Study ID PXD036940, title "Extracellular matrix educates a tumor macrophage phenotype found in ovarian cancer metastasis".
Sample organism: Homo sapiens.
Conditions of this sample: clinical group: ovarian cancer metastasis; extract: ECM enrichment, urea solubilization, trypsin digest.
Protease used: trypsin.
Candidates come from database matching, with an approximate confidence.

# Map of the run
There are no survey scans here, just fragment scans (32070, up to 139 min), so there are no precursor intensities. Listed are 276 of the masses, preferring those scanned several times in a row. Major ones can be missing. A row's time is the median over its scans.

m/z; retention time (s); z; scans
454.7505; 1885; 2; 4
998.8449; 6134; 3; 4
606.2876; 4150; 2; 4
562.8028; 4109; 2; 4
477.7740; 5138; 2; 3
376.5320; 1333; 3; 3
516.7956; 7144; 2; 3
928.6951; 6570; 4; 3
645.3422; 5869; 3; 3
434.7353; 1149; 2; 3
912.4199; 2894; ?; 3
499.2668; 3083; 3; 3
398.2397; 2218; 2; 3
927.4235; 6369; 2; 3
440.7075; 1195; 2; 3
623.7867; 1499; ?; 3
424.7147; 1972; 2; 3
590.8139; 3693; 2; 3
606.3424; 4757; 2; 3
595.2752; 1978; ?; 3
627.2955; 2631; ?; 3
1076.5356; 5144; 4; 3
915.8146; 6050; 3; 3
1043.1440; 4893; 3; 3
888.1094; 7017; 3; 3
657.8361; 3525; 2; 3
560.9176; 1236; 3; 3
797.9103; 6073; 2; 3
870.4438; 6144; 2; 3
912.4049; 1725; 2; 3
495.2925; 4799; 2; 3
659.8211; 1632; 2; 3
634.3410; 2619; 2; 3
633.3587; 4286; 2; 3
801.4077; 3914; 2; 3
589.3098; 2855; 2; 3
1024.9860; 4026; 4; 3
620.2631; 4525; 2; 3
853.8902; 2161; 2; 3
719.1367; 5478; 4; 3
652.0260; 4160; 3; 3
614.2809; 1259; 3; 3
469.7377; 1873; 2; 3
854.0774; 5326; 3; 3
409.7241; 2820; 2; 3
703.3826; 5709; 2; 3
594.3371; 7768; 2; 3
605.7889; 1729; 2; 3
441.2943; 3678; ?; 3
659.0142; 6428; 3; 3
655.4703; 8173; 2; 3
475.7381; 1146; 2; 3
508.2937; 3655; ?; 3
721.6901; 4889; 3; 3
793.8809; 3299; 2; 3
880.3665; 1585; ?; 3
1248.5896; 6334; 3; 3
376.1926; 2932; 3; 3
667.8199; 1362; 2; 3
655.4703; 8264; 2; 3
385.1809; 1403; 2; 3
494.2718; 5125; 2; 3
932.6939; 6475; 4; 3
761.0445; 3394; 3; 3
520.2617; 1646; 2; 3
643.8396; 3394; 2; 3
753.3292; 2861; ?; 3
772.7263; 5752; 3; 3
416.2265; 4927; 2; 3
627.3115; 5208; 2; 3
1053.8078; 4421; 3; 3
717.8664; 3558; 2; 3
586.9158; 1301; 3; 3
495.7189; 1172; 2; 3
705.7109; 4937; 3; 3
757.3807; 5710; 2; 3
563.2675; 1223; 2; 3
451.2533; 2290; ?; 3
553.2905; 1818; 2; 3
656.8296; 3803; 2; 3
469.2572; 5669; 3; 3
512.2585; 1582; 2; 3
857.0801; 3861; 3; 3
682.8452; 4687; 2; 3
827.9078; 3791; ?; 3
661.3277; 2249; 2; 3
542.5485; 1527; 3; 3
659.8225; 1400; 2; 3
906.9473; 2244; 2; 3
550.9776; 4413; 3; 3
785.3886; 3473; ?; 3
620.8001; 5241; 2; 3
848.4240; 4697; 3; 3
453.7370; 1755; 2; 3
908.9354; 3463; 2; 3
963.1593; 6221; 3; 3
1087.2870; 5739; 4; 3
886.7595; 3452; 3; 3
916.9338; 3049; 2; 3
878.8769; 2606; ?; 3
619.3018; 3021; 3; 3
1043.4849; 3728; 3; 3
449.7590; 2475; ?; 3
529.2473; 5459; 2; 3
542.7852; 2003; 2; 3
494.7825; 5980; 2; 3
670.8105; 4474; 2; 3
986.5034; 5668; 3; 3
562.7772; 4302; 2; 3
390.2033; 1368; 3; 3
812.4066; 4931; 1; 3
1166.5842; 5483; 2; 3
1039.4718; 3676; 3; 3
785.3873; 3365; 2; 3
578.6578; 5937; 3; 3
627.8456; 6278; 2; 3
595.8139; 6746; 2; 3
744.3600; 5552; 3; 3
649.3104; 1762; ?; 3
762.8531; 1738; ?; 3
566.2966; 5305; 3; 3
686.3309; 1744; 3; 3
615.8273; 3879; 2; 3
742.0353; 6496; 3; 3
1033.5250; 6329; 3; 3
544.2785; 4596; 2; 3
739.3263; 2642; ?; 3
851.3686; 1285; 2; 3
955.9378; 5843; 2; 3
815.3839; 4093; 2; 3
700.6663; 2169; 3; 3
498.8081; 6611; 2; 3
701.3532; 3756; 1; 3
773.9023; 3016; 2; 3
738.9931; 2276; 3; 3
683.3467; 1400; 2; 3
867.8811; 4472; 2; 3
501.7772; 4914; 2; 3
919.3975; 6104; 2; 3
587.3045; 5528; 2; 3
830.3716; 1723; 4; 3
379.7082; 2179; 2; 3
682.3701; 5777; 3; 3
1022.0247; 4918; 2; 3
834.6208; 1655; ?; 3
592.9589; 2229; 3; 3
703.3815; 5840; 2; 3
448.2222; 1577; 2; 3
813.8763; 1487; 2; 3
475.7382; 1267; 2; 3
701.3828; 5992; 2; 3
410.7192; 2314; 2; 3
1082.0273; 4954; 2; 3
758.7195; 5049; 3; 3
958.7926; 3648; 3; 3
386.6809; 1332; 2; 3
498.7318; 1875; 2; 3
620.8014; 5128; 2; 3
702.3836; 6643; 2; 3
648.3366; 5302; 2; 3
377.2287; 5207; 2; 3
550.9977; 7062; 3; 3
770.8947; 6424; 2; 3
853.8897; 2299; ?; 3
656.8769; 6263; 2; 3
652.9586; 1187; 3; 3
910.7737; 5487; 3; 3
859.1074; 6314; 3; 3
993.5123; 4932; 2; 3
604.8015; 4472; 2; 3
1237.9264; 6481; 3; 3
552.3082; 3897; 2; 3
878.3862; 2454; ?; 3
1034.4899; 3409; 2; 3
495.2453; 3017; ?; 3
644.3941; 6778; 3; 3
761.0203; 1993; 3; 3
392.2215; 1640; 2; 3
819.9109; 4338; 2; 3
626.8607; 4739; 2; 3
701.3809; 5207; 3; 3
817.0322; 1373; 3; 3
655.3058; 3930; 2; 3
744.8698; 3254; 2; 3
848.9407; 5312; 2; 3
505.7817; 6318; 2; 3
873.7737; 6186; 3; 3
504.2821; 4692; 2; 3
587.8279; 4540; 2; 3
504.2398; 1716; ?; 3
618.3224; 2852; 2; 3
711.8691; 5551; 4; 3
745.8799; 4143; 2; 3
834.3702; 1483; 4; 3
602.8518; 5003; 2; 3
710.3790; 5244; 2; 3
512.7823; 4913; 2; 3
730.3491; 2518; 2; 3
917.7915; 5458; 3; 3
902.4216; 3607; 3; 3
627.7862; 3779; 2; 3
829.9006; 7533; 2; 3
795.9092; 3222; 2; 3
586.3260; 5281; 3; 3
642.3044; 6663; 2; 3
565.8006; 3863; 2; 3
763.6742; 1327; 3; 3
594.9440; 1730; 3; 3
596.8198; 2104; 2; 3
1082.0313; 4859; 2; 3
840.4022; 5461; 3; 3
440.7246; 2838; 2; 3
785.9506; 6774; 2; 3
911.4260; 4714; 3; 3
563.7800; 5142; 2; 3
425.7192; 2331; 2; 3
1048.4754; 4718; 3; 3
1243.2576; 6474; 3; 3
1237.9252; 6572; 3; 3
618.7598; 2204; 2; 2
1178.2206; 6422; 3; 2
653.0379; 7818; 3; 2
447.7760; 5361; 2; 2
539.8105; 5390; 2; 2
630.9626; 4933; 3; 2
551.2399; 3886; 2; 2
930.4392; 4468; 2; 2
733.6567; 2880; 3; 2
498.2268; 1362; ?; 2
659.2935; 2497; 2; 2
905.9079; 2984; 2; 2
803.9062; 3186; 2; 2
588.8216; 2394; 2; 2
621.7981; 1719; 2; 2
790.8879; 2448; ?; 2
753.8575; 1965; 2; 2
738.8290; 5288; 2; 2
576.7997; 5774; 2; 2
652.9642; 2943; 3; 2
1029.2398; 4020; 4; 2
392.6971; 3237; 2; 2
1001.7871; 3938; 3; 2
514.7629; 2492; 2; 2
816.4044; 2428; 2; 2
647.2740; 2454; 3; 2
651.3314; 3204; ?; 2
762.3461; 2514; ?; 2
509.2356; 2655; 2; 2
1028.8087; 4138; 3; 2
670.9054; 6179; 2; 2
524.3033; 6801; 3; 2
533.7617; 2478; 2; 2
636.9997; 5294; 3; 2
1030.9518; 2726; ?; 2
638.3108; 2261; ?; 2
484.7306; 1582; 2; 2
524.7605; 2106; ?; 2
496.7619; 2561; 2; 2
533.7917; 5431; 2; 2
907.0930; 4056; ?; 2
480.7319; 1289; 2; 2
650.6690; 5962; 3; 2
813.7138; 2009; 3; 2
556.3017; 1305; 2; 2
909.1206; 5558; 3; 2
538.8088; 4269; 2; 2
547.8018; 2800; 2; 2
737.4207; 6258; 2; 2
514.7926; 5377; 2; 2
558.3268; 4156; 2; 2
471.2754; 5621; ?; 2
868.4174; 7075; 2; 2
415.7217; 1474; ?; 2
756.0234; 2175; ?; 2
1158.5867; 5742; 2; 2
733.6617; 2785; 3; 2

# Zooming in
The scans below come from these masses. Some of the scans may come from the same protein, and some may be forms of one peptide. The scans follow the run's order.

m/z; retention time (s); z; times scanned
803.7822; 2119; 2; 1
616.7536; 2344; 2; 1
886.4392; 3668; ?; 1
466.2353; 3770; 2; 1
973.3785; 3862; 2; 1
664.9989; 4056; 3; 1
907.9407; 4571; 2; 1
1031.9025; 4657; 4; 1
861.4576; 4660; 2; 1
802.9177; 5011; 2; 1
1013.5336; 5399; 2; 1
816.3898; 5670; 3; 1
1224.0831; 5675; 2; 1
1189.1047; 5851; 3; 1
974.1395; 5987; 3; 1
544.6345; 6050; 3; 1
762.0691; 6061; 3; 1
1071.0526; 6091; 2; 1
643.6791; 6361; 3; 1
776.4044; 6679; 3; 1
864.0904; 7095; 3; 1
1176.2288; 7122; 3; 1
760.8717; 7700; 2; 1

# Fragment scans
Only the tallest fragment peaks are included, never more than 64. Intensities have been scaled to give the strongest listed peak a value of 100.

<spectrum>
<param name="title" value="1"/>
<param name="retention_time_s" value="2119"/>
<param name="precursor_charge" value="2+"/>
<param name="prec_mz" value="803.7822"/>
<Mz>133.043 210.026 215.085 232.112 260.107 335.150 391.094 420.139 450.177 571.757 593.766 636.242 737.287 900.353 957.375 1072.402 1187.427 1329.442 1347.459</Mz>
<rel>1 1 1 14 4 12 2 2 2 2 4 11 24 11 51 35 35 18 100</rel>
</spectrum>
Peak identities: a1 (133.043), a2 (232.112), b2 (260.107), y2 (335.150), int(C[+57.0215]DD) (391.094), b3 (420.139), y3 (450.177), y5 (636.242), y6 (737.287), y7 (900.353), y8 (957.375), y9 (1072.402), y10 (1187.427), y11-H2O (1329.442), y11 (1347.459)
Assignment: C[+57.0215]VC[+57.0215]DDGYTGEDC[+57.0215]R, probability 99%

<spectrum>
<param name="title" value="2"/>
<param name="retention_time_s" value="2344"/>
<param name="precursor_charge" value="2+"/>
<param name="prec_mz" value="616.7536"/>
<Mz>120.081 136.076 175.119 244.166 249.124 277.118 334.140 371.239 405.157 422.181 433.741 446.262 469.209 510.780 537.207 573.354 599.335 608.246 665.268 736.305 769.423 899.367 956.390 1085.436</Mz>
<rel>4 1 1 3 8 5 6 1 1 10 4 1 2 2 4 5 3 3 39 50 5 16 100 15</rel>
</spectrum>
Peak identities: immonium F (120.081), immonium Y (136.076), y1 (175.119), a2 (249.124), b2 (277.118), b3 (334.140), y3-NH3 (405.157), y3 (422.181), y4 (537.207), y5 (608.246), y6 (665.268), y7 (736.305), y8 (899.367), y9 (956.390), y10 (1085.436)
Assignment: FEGYAGADC[+57.0215]SR, probability 99%

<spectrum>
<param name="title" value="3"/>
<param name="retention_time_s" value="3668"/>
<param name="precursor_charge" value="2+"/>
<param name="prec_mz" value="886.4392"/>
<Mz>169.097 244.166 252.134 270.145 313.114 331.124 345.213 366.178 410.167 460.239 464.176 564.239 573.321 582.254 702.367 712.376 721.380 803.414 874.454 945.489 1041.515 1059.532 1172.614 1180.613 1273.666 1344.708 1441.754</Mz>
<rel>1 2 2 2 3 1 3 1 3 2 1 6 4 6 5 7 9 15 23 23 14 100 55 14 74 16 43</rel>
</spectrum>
Peak identities: int(PA) (169.097), y2 (244.166), int(PAT-H2O) (252.134), int(PAT) (270.145), b3-H2O (313.114), b3 (331.124), y3 (345.213), b4-H2O (410.167), y4 (460.239), y5 (573.321), b6-H2O (582.254), y6 (702.367), y14-H2O++ (712.376), y14++ (721.380), y7 (803.414), y8 (874.454), y9 (945.489), y10-H2O (1041.515), y10 (1059.532), y11 (1172.614), y12 (1273.666), y13 (1344.708), y14 (1441.754)
Assignment: ESNPATINAATELDTPK, probability 99%

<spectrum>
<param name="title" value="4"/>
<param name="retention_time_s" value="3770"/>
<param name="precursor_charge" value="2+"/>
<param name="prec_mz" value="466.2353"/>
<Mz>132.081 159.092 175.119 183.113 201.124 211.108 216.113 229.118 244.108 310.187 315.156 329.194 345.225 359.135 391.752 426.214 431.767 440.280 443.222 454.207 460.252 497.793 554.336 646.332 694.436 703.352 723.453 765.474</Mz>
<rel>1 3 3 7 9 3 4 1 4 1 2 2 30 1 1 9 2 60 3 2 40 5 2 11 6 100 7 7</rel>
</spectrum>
Peak identities: immonium W (159.092), y1 (175.119), a2 (201.124), b2-H2O (211.108), int(GW-CO) (216.113), b2 (229.118), int(GW) (244.108), y5-NH3++ (315.156), y3 (345.225), int(GWD) (359.135), y4-NH3 (443.222), b4-H2O (454.207), y4 (460.252), y5 (646.332), y6 (703.352)
Assignment: EVGWDGLR, probability 99%

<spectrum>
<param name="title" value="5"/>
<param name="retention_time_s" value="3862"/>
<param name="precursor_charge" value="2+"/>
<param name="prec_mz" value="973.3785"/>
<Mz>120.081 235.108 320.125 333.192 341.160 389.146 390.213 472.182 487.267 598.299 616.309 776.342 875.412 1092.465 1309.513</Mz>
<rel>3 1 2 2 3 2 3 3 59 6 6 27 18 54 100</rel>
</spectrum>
Peak identities: immonium F (120.081), int(FS) (235.108), b3 (320.125), y2 (333.192), int(PGW) (341.160), b4-H2O (389.146), y3 (390.213), y4 (487.267), y5-H2O (598.299), y5 (616.309), y6 (776.342), y7 (875.412), y9 (1092.465), y11 (1309.513)
Assignment: GN[+0.9840]FSTEGC[+57.0215]GC[+57.0215]VC[+57.0215]EPGWK, probability 90%

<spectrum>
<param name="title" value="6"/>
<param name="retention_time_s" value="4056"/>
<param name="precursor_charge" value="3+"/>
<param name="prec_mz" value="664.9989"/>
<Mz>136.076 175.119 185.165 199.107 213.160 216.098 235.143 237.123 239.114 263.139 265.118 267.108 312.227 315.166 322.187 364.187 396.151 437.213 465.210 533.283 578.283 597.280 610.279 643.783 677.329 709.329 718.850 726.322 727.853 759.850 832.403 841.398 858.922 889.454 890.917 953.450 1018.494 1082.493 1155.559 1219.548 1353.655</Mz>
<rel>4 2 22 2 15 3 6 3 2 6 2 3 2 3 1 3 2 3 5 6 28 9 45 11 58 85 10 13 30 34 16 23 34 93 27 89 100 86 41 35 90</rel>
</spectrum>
Peak identities: immonium Y (136.076), y1 (175.119), a2 (185.165), int(TP) (199.107), b2 (213.160), int(VY-CO) (235.143), int(YT-CO) (237.123), int(TH) (239.114), int(VY) (263.139), int(YT) (265.118), int(HE) (267.108), b3 (312.227), y2 (322.187), int(VYT) (364.187), int(TPTH) (437.213), int(PTHE) (465.210), y4-CH4SO (533.283), y10-CH4SO++ (578.283), y4 (597.280), y10++ (610.279), y12-CH4SO++ (677.329), y12++ (709.329), y5 (726.322), y13-CH4SO++ (727.853), y13++ (759.850), y15-CH4SO++ (858.922), y8-CH4SO (889.454), y15++ (890.917), y8 (953.450), y9-CH4SO (1018.494), y9 (1082.493), y10-CH4SO (1155.559), y10 (1219.548), y12-CH4SO (1353.655)
Assignment: LVVYTPTHEGGLEM[+15.9949]QFR, probability 99%

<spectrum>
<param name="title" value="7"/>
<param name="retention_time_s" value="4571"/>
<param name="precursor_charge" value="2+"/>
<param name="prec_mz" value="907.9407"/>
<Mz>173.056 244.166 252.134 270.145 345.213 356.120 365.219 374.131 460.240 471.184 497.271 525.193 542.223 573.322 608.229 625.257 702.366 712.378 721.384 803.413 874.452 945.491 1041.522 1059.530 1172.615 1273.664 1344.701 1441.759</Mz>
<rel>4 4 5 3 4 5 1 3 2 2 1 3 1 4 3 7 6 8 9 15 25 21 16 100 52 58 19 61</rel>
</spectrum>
Relative to scan 3, the neutral mass is about 43.00 Da heavier. The peaks in common include scan 3's y8, y9, y10, y11, y12, y13, y14 and y14++. Shifted by that mass: that scan's b3 to 374.131.
Peak identities: b1 (173.056), y2 (244.166), int(PAT-H2O) (252.134), int(PAT) (270.145), y3 (345.213), b3-H2O (356.120), b3 (374.131), y4 (460.240), b4 (471.184), int(PATIN) (497.271), b5-NH3 (525.193), b5 (542.223), y5 (573.322), b6-H2O (625.257), y6 (702.366), y14-H2O++ (712.378), y14++ (721.384), y7 (803.413), y8 (874.452), y9 (945.491), y10-H2O (1041.522), y10 (1059.530), y11 (1172.615), y12 (1273.664), y13 (1344.701), y14 (1441.759)
Assignment: [+43.0058]-ESNPATINAATELDTPK, probability 85% / something else, probability 15%

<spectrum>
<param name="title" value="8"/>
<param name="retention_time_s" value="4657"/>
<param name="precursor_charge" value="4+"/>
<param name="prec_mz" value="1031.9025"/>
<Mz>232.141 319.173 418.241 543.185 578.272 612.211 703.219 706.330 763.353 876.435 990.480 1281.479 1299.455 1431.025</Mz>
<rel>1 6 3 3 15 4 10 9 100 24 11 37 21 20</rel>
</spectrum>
Peak identities: y2 (232.141), y3 (319.173), y4 (418.241), b5 (543.185), y5 (578.272), b6 (703.219), y6 (706.330), y7 (763.353), y8 (876.435), y9 (990.480), b22++ (1281.479), b11 (1299.455), b25++ (1431.025)
Assignment: C[+39.9949]VDGQC[+57.0215]IC[+57.0215]HEGFTGLDC[+57.0215]GQHSC[+57.0215]PSDC[+57.0215]NNLGQC[+57.0215]VSGR, probability 35% / something else, probability 65%

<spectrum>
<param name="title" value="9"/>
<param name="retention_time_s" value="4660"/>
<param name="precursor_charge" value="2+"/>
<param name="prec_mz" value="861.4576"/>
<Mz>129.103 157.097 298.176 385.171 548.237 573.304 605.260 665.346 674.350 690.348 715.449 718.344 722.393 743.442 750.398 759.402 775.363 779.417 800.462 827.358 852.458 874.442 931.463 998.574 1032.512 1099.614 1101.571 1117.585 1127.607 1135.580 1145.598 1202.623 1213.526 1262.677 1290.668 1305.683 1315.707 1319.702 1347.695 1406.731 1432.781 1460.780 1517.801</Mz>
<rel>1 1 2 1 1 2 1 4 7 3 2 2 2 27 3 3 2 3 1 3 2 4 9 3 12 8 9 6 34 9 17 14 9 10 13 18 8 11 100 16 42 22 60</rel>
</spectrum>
Peak identities: int(GV-CO) (129.103), int(GV) (157.097), b3-H2O (298.176), int(PGTE) (385.171), int(PGTEY) (548.237), int(PGTEYG) (605.260), b13-H2O++ (665.346), b13++ (674.350), a7 (715.449), b7 (743.442), b15-H2O++ (750.398), b15++ (759.402), precursor-H2O++ (852.458), b10 (998.574), a11 (1099.614), b11 (1127.607), y11 (1135.580), a12 (1262.677), b12 (1290.668), y13 (1305.683), a13 (1319.702), b13 (1347.695), y14 (1406.731), a14 (1432.781), b14 (1460.780), b15 (1517.801)
Assignment: TTLTGLRPGTEYGIGVS, probability 99%

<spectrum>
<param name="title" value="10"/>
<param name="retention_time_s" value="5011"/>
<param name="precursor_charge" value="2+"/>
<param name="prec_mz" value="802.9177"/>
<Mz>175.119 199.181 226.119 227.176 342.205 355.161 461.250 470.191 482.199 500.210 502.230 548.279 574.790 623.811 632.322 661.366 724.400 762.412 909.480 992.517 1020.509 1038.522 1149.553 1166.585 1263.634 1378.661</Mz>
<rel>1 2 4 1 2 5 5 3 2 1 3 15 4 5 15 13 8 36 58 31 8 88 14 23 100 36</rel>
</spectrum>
Peak identities: y1 (175.119), a2 (199.181), int(PQ) (226.119), b2 (227.176), b3 (342.205), int(PQE) (355.161), y4 (461.250), int(DPQE) (470.191), int(PQEF) (502.230), y5 (548.279), y10-H2O++ (574.790), y11-NH3++ (623.811), y11++ (632.322), y6 (661.366), y7 (762.412), y8 (909.480), y9-H2O (1020.509), y9 (1038.522), y10-NH3 (1149.553), y10 (1166.585), y11 (1263.634), y12 (1378.661)
Assignment: LLDPQEFTLSGTQR, probability 99%

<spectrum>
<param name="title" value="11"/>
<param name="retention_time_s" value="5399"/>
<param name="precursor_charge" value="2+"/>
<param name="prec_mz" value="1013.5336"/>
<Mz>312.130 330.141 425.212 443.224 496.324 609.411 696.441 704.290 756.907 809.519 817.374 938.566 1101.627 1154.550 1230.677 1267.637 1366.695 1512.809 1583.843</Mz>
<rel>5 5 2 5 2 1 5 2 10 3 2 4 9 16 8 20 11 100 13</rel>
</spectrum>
Peak identities: b3-H2O (312.130), b3 (330.141), b4-H2O (425.212), b4 (443.224), y4 (496.324), y5 (609.411), y6 (696.441), int(PGQEYE) (704.290), y13++ (756.907), y7 (809.519), y8 (938.566), y9 (1101.627), y10 (1230.677), y13 (1512.809), y14 (1583.843)
Assignment: [+43.0058]-QTGLAPGQEYEISLHIVK, probability 85% / something else, probability 15%

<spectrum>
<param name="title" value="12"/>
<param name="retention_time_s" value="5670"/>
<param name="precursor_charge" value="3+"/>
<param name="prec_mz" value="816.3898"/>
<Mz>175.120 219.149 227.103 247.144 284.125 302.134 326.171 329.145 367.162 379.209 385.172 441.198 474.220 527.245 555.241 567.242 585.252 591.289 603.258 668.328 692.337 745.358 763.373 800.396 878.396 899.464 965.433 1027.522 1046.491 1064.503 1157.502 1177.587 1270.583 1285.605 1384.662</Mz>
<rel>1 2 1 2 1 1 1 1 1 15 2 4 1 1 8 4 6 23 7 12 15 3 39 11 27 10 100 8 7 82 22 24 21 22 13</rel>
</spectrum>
Peak identities: y1 (175.120), int(EP) (227.103), int(TEA-H2O) (284.125), int(TEA) (302.134), int(PEV) (326.171), int(VDN) (329.145), y3 (379.209), b4-H2O (385.172), int(PEVD) (441.198), b5 (474.220), int(PEVDN) (555.241), b6-H2O (585.252), y5 (591.289), b6 (603.258), int(PEVDNL) (668.328), y6 (692.337), y7-H2O (745.358), y7 (763.373), y8 (878.396), y9 (965.433), y10-H2O (1046.491), y10 (1064.503), b11 (1157.502), y11 (1177.587), b12 (1270.583)
Assignment: ATTEAEPEVDNLLVSDATPDGFR, probability 98%

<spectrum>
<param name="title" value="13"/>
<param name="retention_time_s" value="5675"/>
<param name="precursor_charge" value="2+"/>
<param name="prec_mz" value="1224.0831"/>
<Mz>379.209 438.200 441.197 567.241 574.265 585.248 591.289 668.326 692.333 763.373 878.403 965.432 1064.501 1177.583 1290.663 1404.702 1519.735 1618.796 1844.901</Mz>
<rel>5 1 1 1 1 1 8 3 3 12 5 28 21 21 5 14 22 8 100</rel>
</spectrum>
The same neutral mass as scan 12, in a different charge state and at about the same time. The peaks in common include scan 12's y3, y5, y6, y7, y8, y9, y10 and y11.
Peak identities: y3 (379.209), int(PEVD) (441.197), y5-NH3 (574.265), b6-H2O (585.248), y5 (591.289), int(PEVDNL) (668.326), y6 (692.333), y7 (763.373), y8 (878.403), y9 (965.432), y10 (1064.501), y11 (1177.583), y12 (1290.663), y13 (1404.702), y14 (1519.735), y15 (1618.796), y17 (1844.901)
Assignment: ATTEAEPEVDNLLVSDATPDGFR, probability 99%

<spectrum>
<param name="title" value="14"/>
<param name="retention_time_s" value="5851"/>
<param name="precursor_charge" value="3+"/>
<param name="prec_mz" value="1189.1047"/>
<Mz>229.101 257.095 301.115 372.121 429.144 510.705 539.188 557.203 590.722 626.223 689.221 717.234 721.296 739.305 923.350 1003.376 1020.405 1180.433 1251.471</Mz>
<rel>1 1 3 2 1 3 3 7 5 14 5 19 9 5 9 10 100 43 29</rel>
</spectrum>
Peak identities: a2 (229.101), b2 (257.095), int(DGQ) (301.115), b3 (372.121), b4 (429.144), y9++ (510.705), b5-H2O (539.188), b5 (557.203), y10++ (590.722), int(PSDC[+57.0215]ND) (689.221), b6 (717.234), y6 (721.296), y8 (923.350), y9-NH3 (1003.376), y9 (1020.405), y10 (1180.433), y11 (1251.471)
Assignment: C[+39.9949]IDGQC[+57.0215]IC[+57.0215]DDGFTGEDC[+57.0215]SQLAC[+57.0215]PSDC[+57.0215]NDQGK, probability 40% / something else, probability 60%

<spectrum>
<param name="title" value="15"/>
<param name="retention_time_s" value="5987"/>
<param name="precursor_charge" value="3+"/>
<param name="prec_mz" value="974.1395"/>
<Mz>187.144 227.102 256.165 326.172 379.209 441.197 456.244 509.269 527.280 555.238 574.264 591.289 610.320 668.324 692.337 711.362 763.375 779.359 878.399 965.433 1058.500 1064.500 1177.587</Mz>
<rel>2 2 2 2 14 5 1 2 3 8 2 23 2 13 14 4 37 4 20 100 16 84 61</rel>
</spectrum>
Relative to scan 13, this peptide measures about 473.25 Da heavier. The peaks in common include that scan's y3, y5, y6, y7, y8, y9, y10 and y11.
Peak identities: a2 (187.144), int(EP) (227.102), int(PEV) (326.172), y3 (379.209), int(PEVD) (441.197), b5-H2O (456.244), b6-H2O (527.280), int(PEVDN) (555.238), y5-NH3 (574.264), y5 (591.289), int(PEVDNL) (668.324), y6 (692.337), y7 (763.375), y8 (878.399), y9 (965.433), b11-H2O (1058.500), y10 (1064.500), y11 (1177.587)
Assignment: TISATATTEAEPEVDNLLVSDATPDGFR, probability 90%

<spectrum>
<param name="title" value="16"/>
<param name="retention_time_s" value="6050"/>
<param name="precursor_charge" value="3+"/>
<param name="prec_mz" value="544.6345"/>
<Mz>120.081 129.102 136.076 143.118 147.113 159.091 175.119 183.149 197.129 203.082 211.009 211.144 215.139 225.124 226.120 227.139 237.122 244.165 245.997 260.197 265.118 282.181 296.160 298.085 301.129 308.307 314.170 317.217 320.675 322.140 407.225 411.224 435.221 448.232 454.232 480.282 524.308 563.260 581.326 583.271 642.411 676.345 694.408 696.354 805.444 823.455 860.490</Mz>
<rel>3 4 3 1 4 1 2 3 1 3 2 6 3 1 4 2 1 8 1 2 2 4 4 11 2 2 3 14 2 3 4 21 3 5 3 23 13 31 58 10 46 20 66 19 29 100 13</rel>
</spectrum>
Peak identities: y1-H2O (129.102), immonium Y (136.076), y1 (147.113), a2 (183.149), int(LT-H2O) (197.129), b2 (211.144), int(LT) (215.139), int(TY-CO) (237.122), y2 (260.197), int(TY) (265.118), b3 (282.181), int(LAE-H2O) (296.160), int(LAE) (314.170), y3 (317.217), int(TYG) (322.140), b4 (411.224), int(LTYG) (435.221), y4 (480.282), b5 (524.308), y5 (581.326), y6 (694.408), b7 (696.354), y7-H2O (805.444), y7 (823.455)
Assignment: PLAEIDGIELTYGIK, probability 99%

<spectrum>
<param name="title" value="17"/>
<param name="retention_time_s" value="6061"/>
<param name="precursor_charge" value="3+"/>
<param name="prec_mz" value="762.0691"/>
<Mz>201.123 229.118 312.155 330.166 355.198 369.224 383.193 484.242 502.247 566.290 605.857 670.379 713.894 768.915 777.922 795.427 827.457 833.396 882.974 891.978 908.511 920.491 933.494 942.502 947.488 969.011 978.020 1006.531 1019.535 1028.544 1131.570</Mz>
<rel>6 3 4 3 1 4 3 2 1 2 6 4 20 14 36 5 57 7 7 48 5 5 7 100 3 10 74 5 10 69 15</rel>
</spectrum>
Peak identities: a2 (201.123), b2 (229.118), b3-H2O (312.155), b3 (330.166), y3 (369.224), b4-H2O (383.193), b5-H2O (484.242), b5 (502.247), y10++ (605.857), y11++ (670.379), y12++ (713.894), y13-H2O++ (768.915), y13++ (777.922), y6-NH3 (795.427), y14++ (827.457), y15-H2O++ (882.974), y15++ (891.978), y7-NH3 (908.511), y16-H2O++ (933.494), y16++ (942.502), y17-H2O++ (969.011), y17++ (978.020), y18-H2O++ (1019.535), y18++ (1028.544)
Assignment: DLTATEVQSETALLTWRPPR, probability 99%

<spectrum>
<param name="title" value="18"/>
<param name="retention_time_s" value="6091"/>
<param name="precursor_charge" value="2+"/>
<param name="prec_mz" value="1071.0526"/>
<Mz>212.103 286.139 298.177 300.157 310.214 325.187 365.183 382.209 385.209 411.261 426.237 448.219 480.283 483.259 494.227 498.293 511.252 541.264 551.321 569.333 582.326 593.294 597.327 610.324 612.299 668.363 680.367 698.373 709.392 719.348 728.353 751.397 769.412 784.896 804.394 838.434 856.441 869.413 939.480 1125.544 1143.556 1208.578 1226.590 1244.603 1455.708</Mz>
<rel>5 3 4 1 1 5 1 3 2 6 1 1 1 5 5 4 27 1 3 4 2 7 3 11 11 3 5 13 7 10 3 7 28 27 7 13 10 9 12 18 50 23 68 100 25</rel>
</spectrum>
Peak identities: int(PN) (212.103), int(GEV) (286.139), b3 (298.177), int(LGE) (300.157), int(PVL) (310.214), int(PNL) (325.187), int(PNLG) (382.209), int(GEVV) (385.209), b4 (411.261), int(TPNL) (426.237), b5-H2O (480.283), b5 (498.293), int(PNLGE) (511.252), b6-H2O (551.321), b6 (569.333), int(PVLSAE) (597.327), int(PNLGEV) (610.324), b7-H2O (680.367), b7 (698.373), b8-H2O (751.397), b8 (769.412), b9-H2O (838.434), b9 (856.441), b10-H2O (939.480), b12-H2O (1125.544), b12 (1143.556), b13-H2O (1226.590), b13 (1244.603), b15 (1455.708)
Assignment: TPVLSAEASTGETPNLGEVVVA, probability 90%

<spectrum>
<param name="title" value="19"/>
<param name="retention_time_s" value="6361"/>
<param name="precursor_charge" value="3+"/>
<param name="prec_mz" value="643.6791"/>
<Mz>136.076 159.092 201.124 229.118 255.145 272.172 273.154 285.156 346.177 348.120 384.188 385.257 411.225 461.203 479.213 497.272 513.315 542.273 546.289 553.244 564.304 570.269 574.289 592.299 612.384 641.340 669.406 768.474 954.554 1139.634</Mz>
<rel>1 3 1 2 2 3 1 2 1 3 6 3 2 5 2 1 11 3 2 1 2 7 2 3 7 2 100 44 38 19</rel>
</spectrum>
Peak identities: immonium Y (136.076), immonium W (159.092), a2 (201.124), b2 (229.118), y2-NH3 (255.145), y2 (272.172), int(GVQ) (285.156), int(PTGQ) (384.188), y3 (385.257), b4-H2O (461.203), b4 (479.213), y4 (513.315), a5 (564.304), int(PTGQW) (570.269), b5-H2O (574.289), b5 (592.299), y5 (612.384), y6 (669.406), y7 (768.474), y8 (954.554), y10 (1139.634)
Assignment: LN[+0.9840]YSLPTGQWVGVQLPR, probability 98%

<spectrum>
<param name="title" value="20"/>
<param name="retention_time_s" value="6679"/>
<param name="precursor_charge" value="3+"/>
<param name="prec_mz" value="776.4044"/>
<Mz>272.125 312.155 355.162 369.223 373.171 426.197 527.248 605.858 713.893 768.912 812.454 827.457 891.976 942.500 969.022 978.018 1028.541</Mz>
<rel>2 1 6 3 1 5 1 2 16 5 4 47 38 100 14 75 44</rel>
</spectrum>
Compared with scan 17, this peptide measures about 43.01 Da heavier. Recurring here: scan 17's y3, y10++, y12++, y14++, y15++, y16++ and y17++. Moved by the same mass: scan 17's b2 to 272.125, b3 to 373.171.
Peak identities: b2 (272.125), b3-H2O (355.162), y3 (369.223), b3 (373.171), b4-H2O (426.197), b5-H2O (527.248), y10++ (605.858), y12++ (713.893), y13-H2O++ (768.912), y6 (812.454), y14++ (827.457), y15++ (891.976), y16++ (942.500), y17-H2O++ (969.022), y17++ (978.018)
Assignment: [+43.0058]-DLTATEVQSETALLTWRPPR, probability 80% / something else, probability 20%

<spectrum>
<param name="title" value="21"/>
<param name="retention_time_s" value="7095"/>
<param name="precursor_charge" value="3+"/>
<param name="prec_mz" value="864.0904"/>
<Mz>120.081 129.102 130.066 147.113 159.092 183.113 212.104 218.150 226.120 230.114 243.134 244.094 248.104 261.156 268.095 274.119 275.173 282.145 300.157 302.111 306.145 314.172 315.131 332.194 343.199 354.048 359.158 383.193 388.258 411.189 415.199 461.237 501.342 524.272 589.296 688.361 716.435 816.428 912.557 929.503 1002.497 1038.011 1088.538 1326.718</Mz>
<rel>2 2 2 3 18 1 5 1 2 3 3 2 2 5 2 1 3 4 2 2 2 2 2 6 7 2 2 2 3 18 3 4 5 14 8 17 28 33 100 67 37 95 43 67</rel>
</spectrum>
Peak identities: immonium F (120.081), y1-H2O (129.102), y1 (147.113), immonium W (159.092), int(DQ) (244.094), y2 (261.156), int(ADQ) (315.131), y3 (332.194), int(TAAD) (359.158), b3 (415.199), y4 (461.237), y5 (589.296), y6 (688.361), y7 (816.428), y8 (929.503), y17++ (1002.497), y18++ (1038.011), y19++ (1088.538), y11 (1326.718)
Assignment: LN[+0.9840]WTAADQAYEHFIIQVQEANK, probability 90%

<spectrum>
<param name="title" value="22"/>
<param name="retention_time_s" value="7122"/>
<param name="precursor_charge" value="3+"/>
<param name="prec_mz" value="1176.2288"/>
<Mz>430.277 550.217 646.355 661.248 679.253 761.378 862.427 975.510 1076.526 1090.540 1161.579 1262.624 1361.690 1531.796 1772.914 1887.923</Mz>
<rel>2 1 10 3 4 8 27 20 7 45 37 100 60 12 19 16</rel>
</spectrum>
Peak identities: y4 (430.277), b5 (550.217), y6 (646.355), b6-H2O (661.248), b6 (679.253), y7 (761.378), y8 (862.427), y9 (975.510), y10 (1090.540), y11 (1161.579), y12 (1262.624), y13 (1361.690), y15 (1531.796), y18 (1772.914), y19 (1887.923)
Assignment: GFEESEPVSGSFTTALDGPSGLVTAN[+0.9840]ITDSEALAR, probability 90%

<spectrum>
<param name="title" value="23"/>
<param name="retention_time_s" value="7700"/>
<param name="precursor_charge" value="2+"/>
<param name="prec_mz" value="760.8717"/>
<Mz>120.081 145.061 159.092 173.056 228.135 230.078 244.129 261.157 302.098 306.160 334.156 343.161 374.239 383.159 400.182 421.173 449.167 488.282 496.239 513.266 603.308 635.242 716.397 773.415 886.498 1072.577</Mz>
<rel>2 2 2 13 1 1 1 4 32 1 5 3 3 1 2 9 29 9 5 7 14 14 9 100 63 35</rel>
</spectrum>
Peak identities: immonium F (120.081), a1 (145.061), immonium W (159.092), b1 (173.056), int(NL) (228.135), int(DN) (230.078), y2-NH3 (244.129), y2 (261.157), b2 (302.098), int(FW-CO) (306.160), int(FW) (334.156), int(LDN) (343.161), y3 (374.239), int(GLDN) (400.182), a3 (421.173), b3 (449.167), y4 (488.282), y5 (603.308), b4 (635.242), y6 (716.397), y7 (773.415), y8 (886.498), y9 (1072.577)
Assignment: [+43.0058]-EEFWLGLDNLNK, probability 90%

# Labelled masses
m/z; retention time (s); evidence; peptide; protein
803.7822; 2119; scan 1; C[+57.0215]VC[+57.0215]DDGYTGEDC[+57.0215]R; TNC
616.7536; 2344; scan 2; FEGYAGADC[+57.0215]SR; TNC
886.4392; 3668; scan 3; ESNPATINAATELDTPK; TNC
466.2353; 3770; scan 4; EVGWDGLR; TNC
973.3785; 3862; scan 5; GN[+0.9840]FSTEGC[+57.0215]GC[+57.0215]VC[+57.0215]EPGWK; TNC
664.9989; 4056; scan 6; LVVYTPTHEGGLEM[+15.9949]QFR; TNC
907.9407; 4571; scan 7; [+43.0058]-ESNPATINAATELDTPK; TNC
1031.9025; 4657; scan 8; C[+39.9949]VDGQC[+57.0215]IC[+57.0215]HEGFTGLDC[+57.0215]GQHSC[+57.0215]PSDC[+57.0215]NNLGQC[+57.0215]VSGR (only a guess); TNC, if the peptide is right
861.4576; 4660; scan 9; TTLTGLRPGTEYGIGVS; TNC
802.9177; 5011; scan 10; LLDPQEFTLSGTQR; TNC
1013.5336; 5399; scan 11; [+43.0058]-QTGLAPGQEYEISLHIVK; TNC
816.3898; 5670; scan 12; ATTEAEPEVDNLLVSDATPDGFR; a variant or close relative of TNC
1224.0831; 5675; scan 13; ATTEAEPEVDNLLVSDATPDGFR; a variant or close relative of TNC
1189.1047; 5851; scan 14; C[+39.9949]IDGQC[+57.0215]IC[+57.0215]DDGFTGEDC[+57.0215]SQLAC[+57.0215]PSDC[+57.0215]NDQGK (only a guess); TNC, if the peptide is right
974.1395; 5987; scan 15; TISATATTEAEPEVDNLLVSDATPDGFR; a variant or close relative of TNC
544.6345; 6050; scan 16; PLAEIDGIELTYGIK; TNC
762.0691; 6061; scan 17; DLTATEVQSETALLTWRPPR; TNC
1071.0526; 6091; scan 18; TPVLSAEASTGETPNLGEVVVA; TNC
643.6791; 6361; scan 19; LN[+0.9840]YSLPTGQWVGVQLPR; TNC
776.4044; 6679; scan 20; [+43.0058]-DLTATEVQSETALLTWRPPR (uncertain); TNC, if the peptide is right
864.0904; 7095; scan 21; LN[+0.9840]WTAADQAYEHFIIQVQEANK; TNC
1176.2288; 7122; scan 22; GFEESEPVSGSFTTALDGPSGLVTAN[+0.9840]ITDSEALAR; TNC
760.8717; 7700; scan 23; [+43.0058]-EEFWLGLDNLNK; TNC

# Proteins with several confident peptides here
- Scans 1, 2, 3, 4, 5, 6, 7, 9, 10, 11, 12, 13, 15, 16, 17, 18, 19, 21, 22 and 23: 18 peptides of Tenascin (TNC, P24821) or of its close relatives. Scans 8, 14 and 20 may belong here too.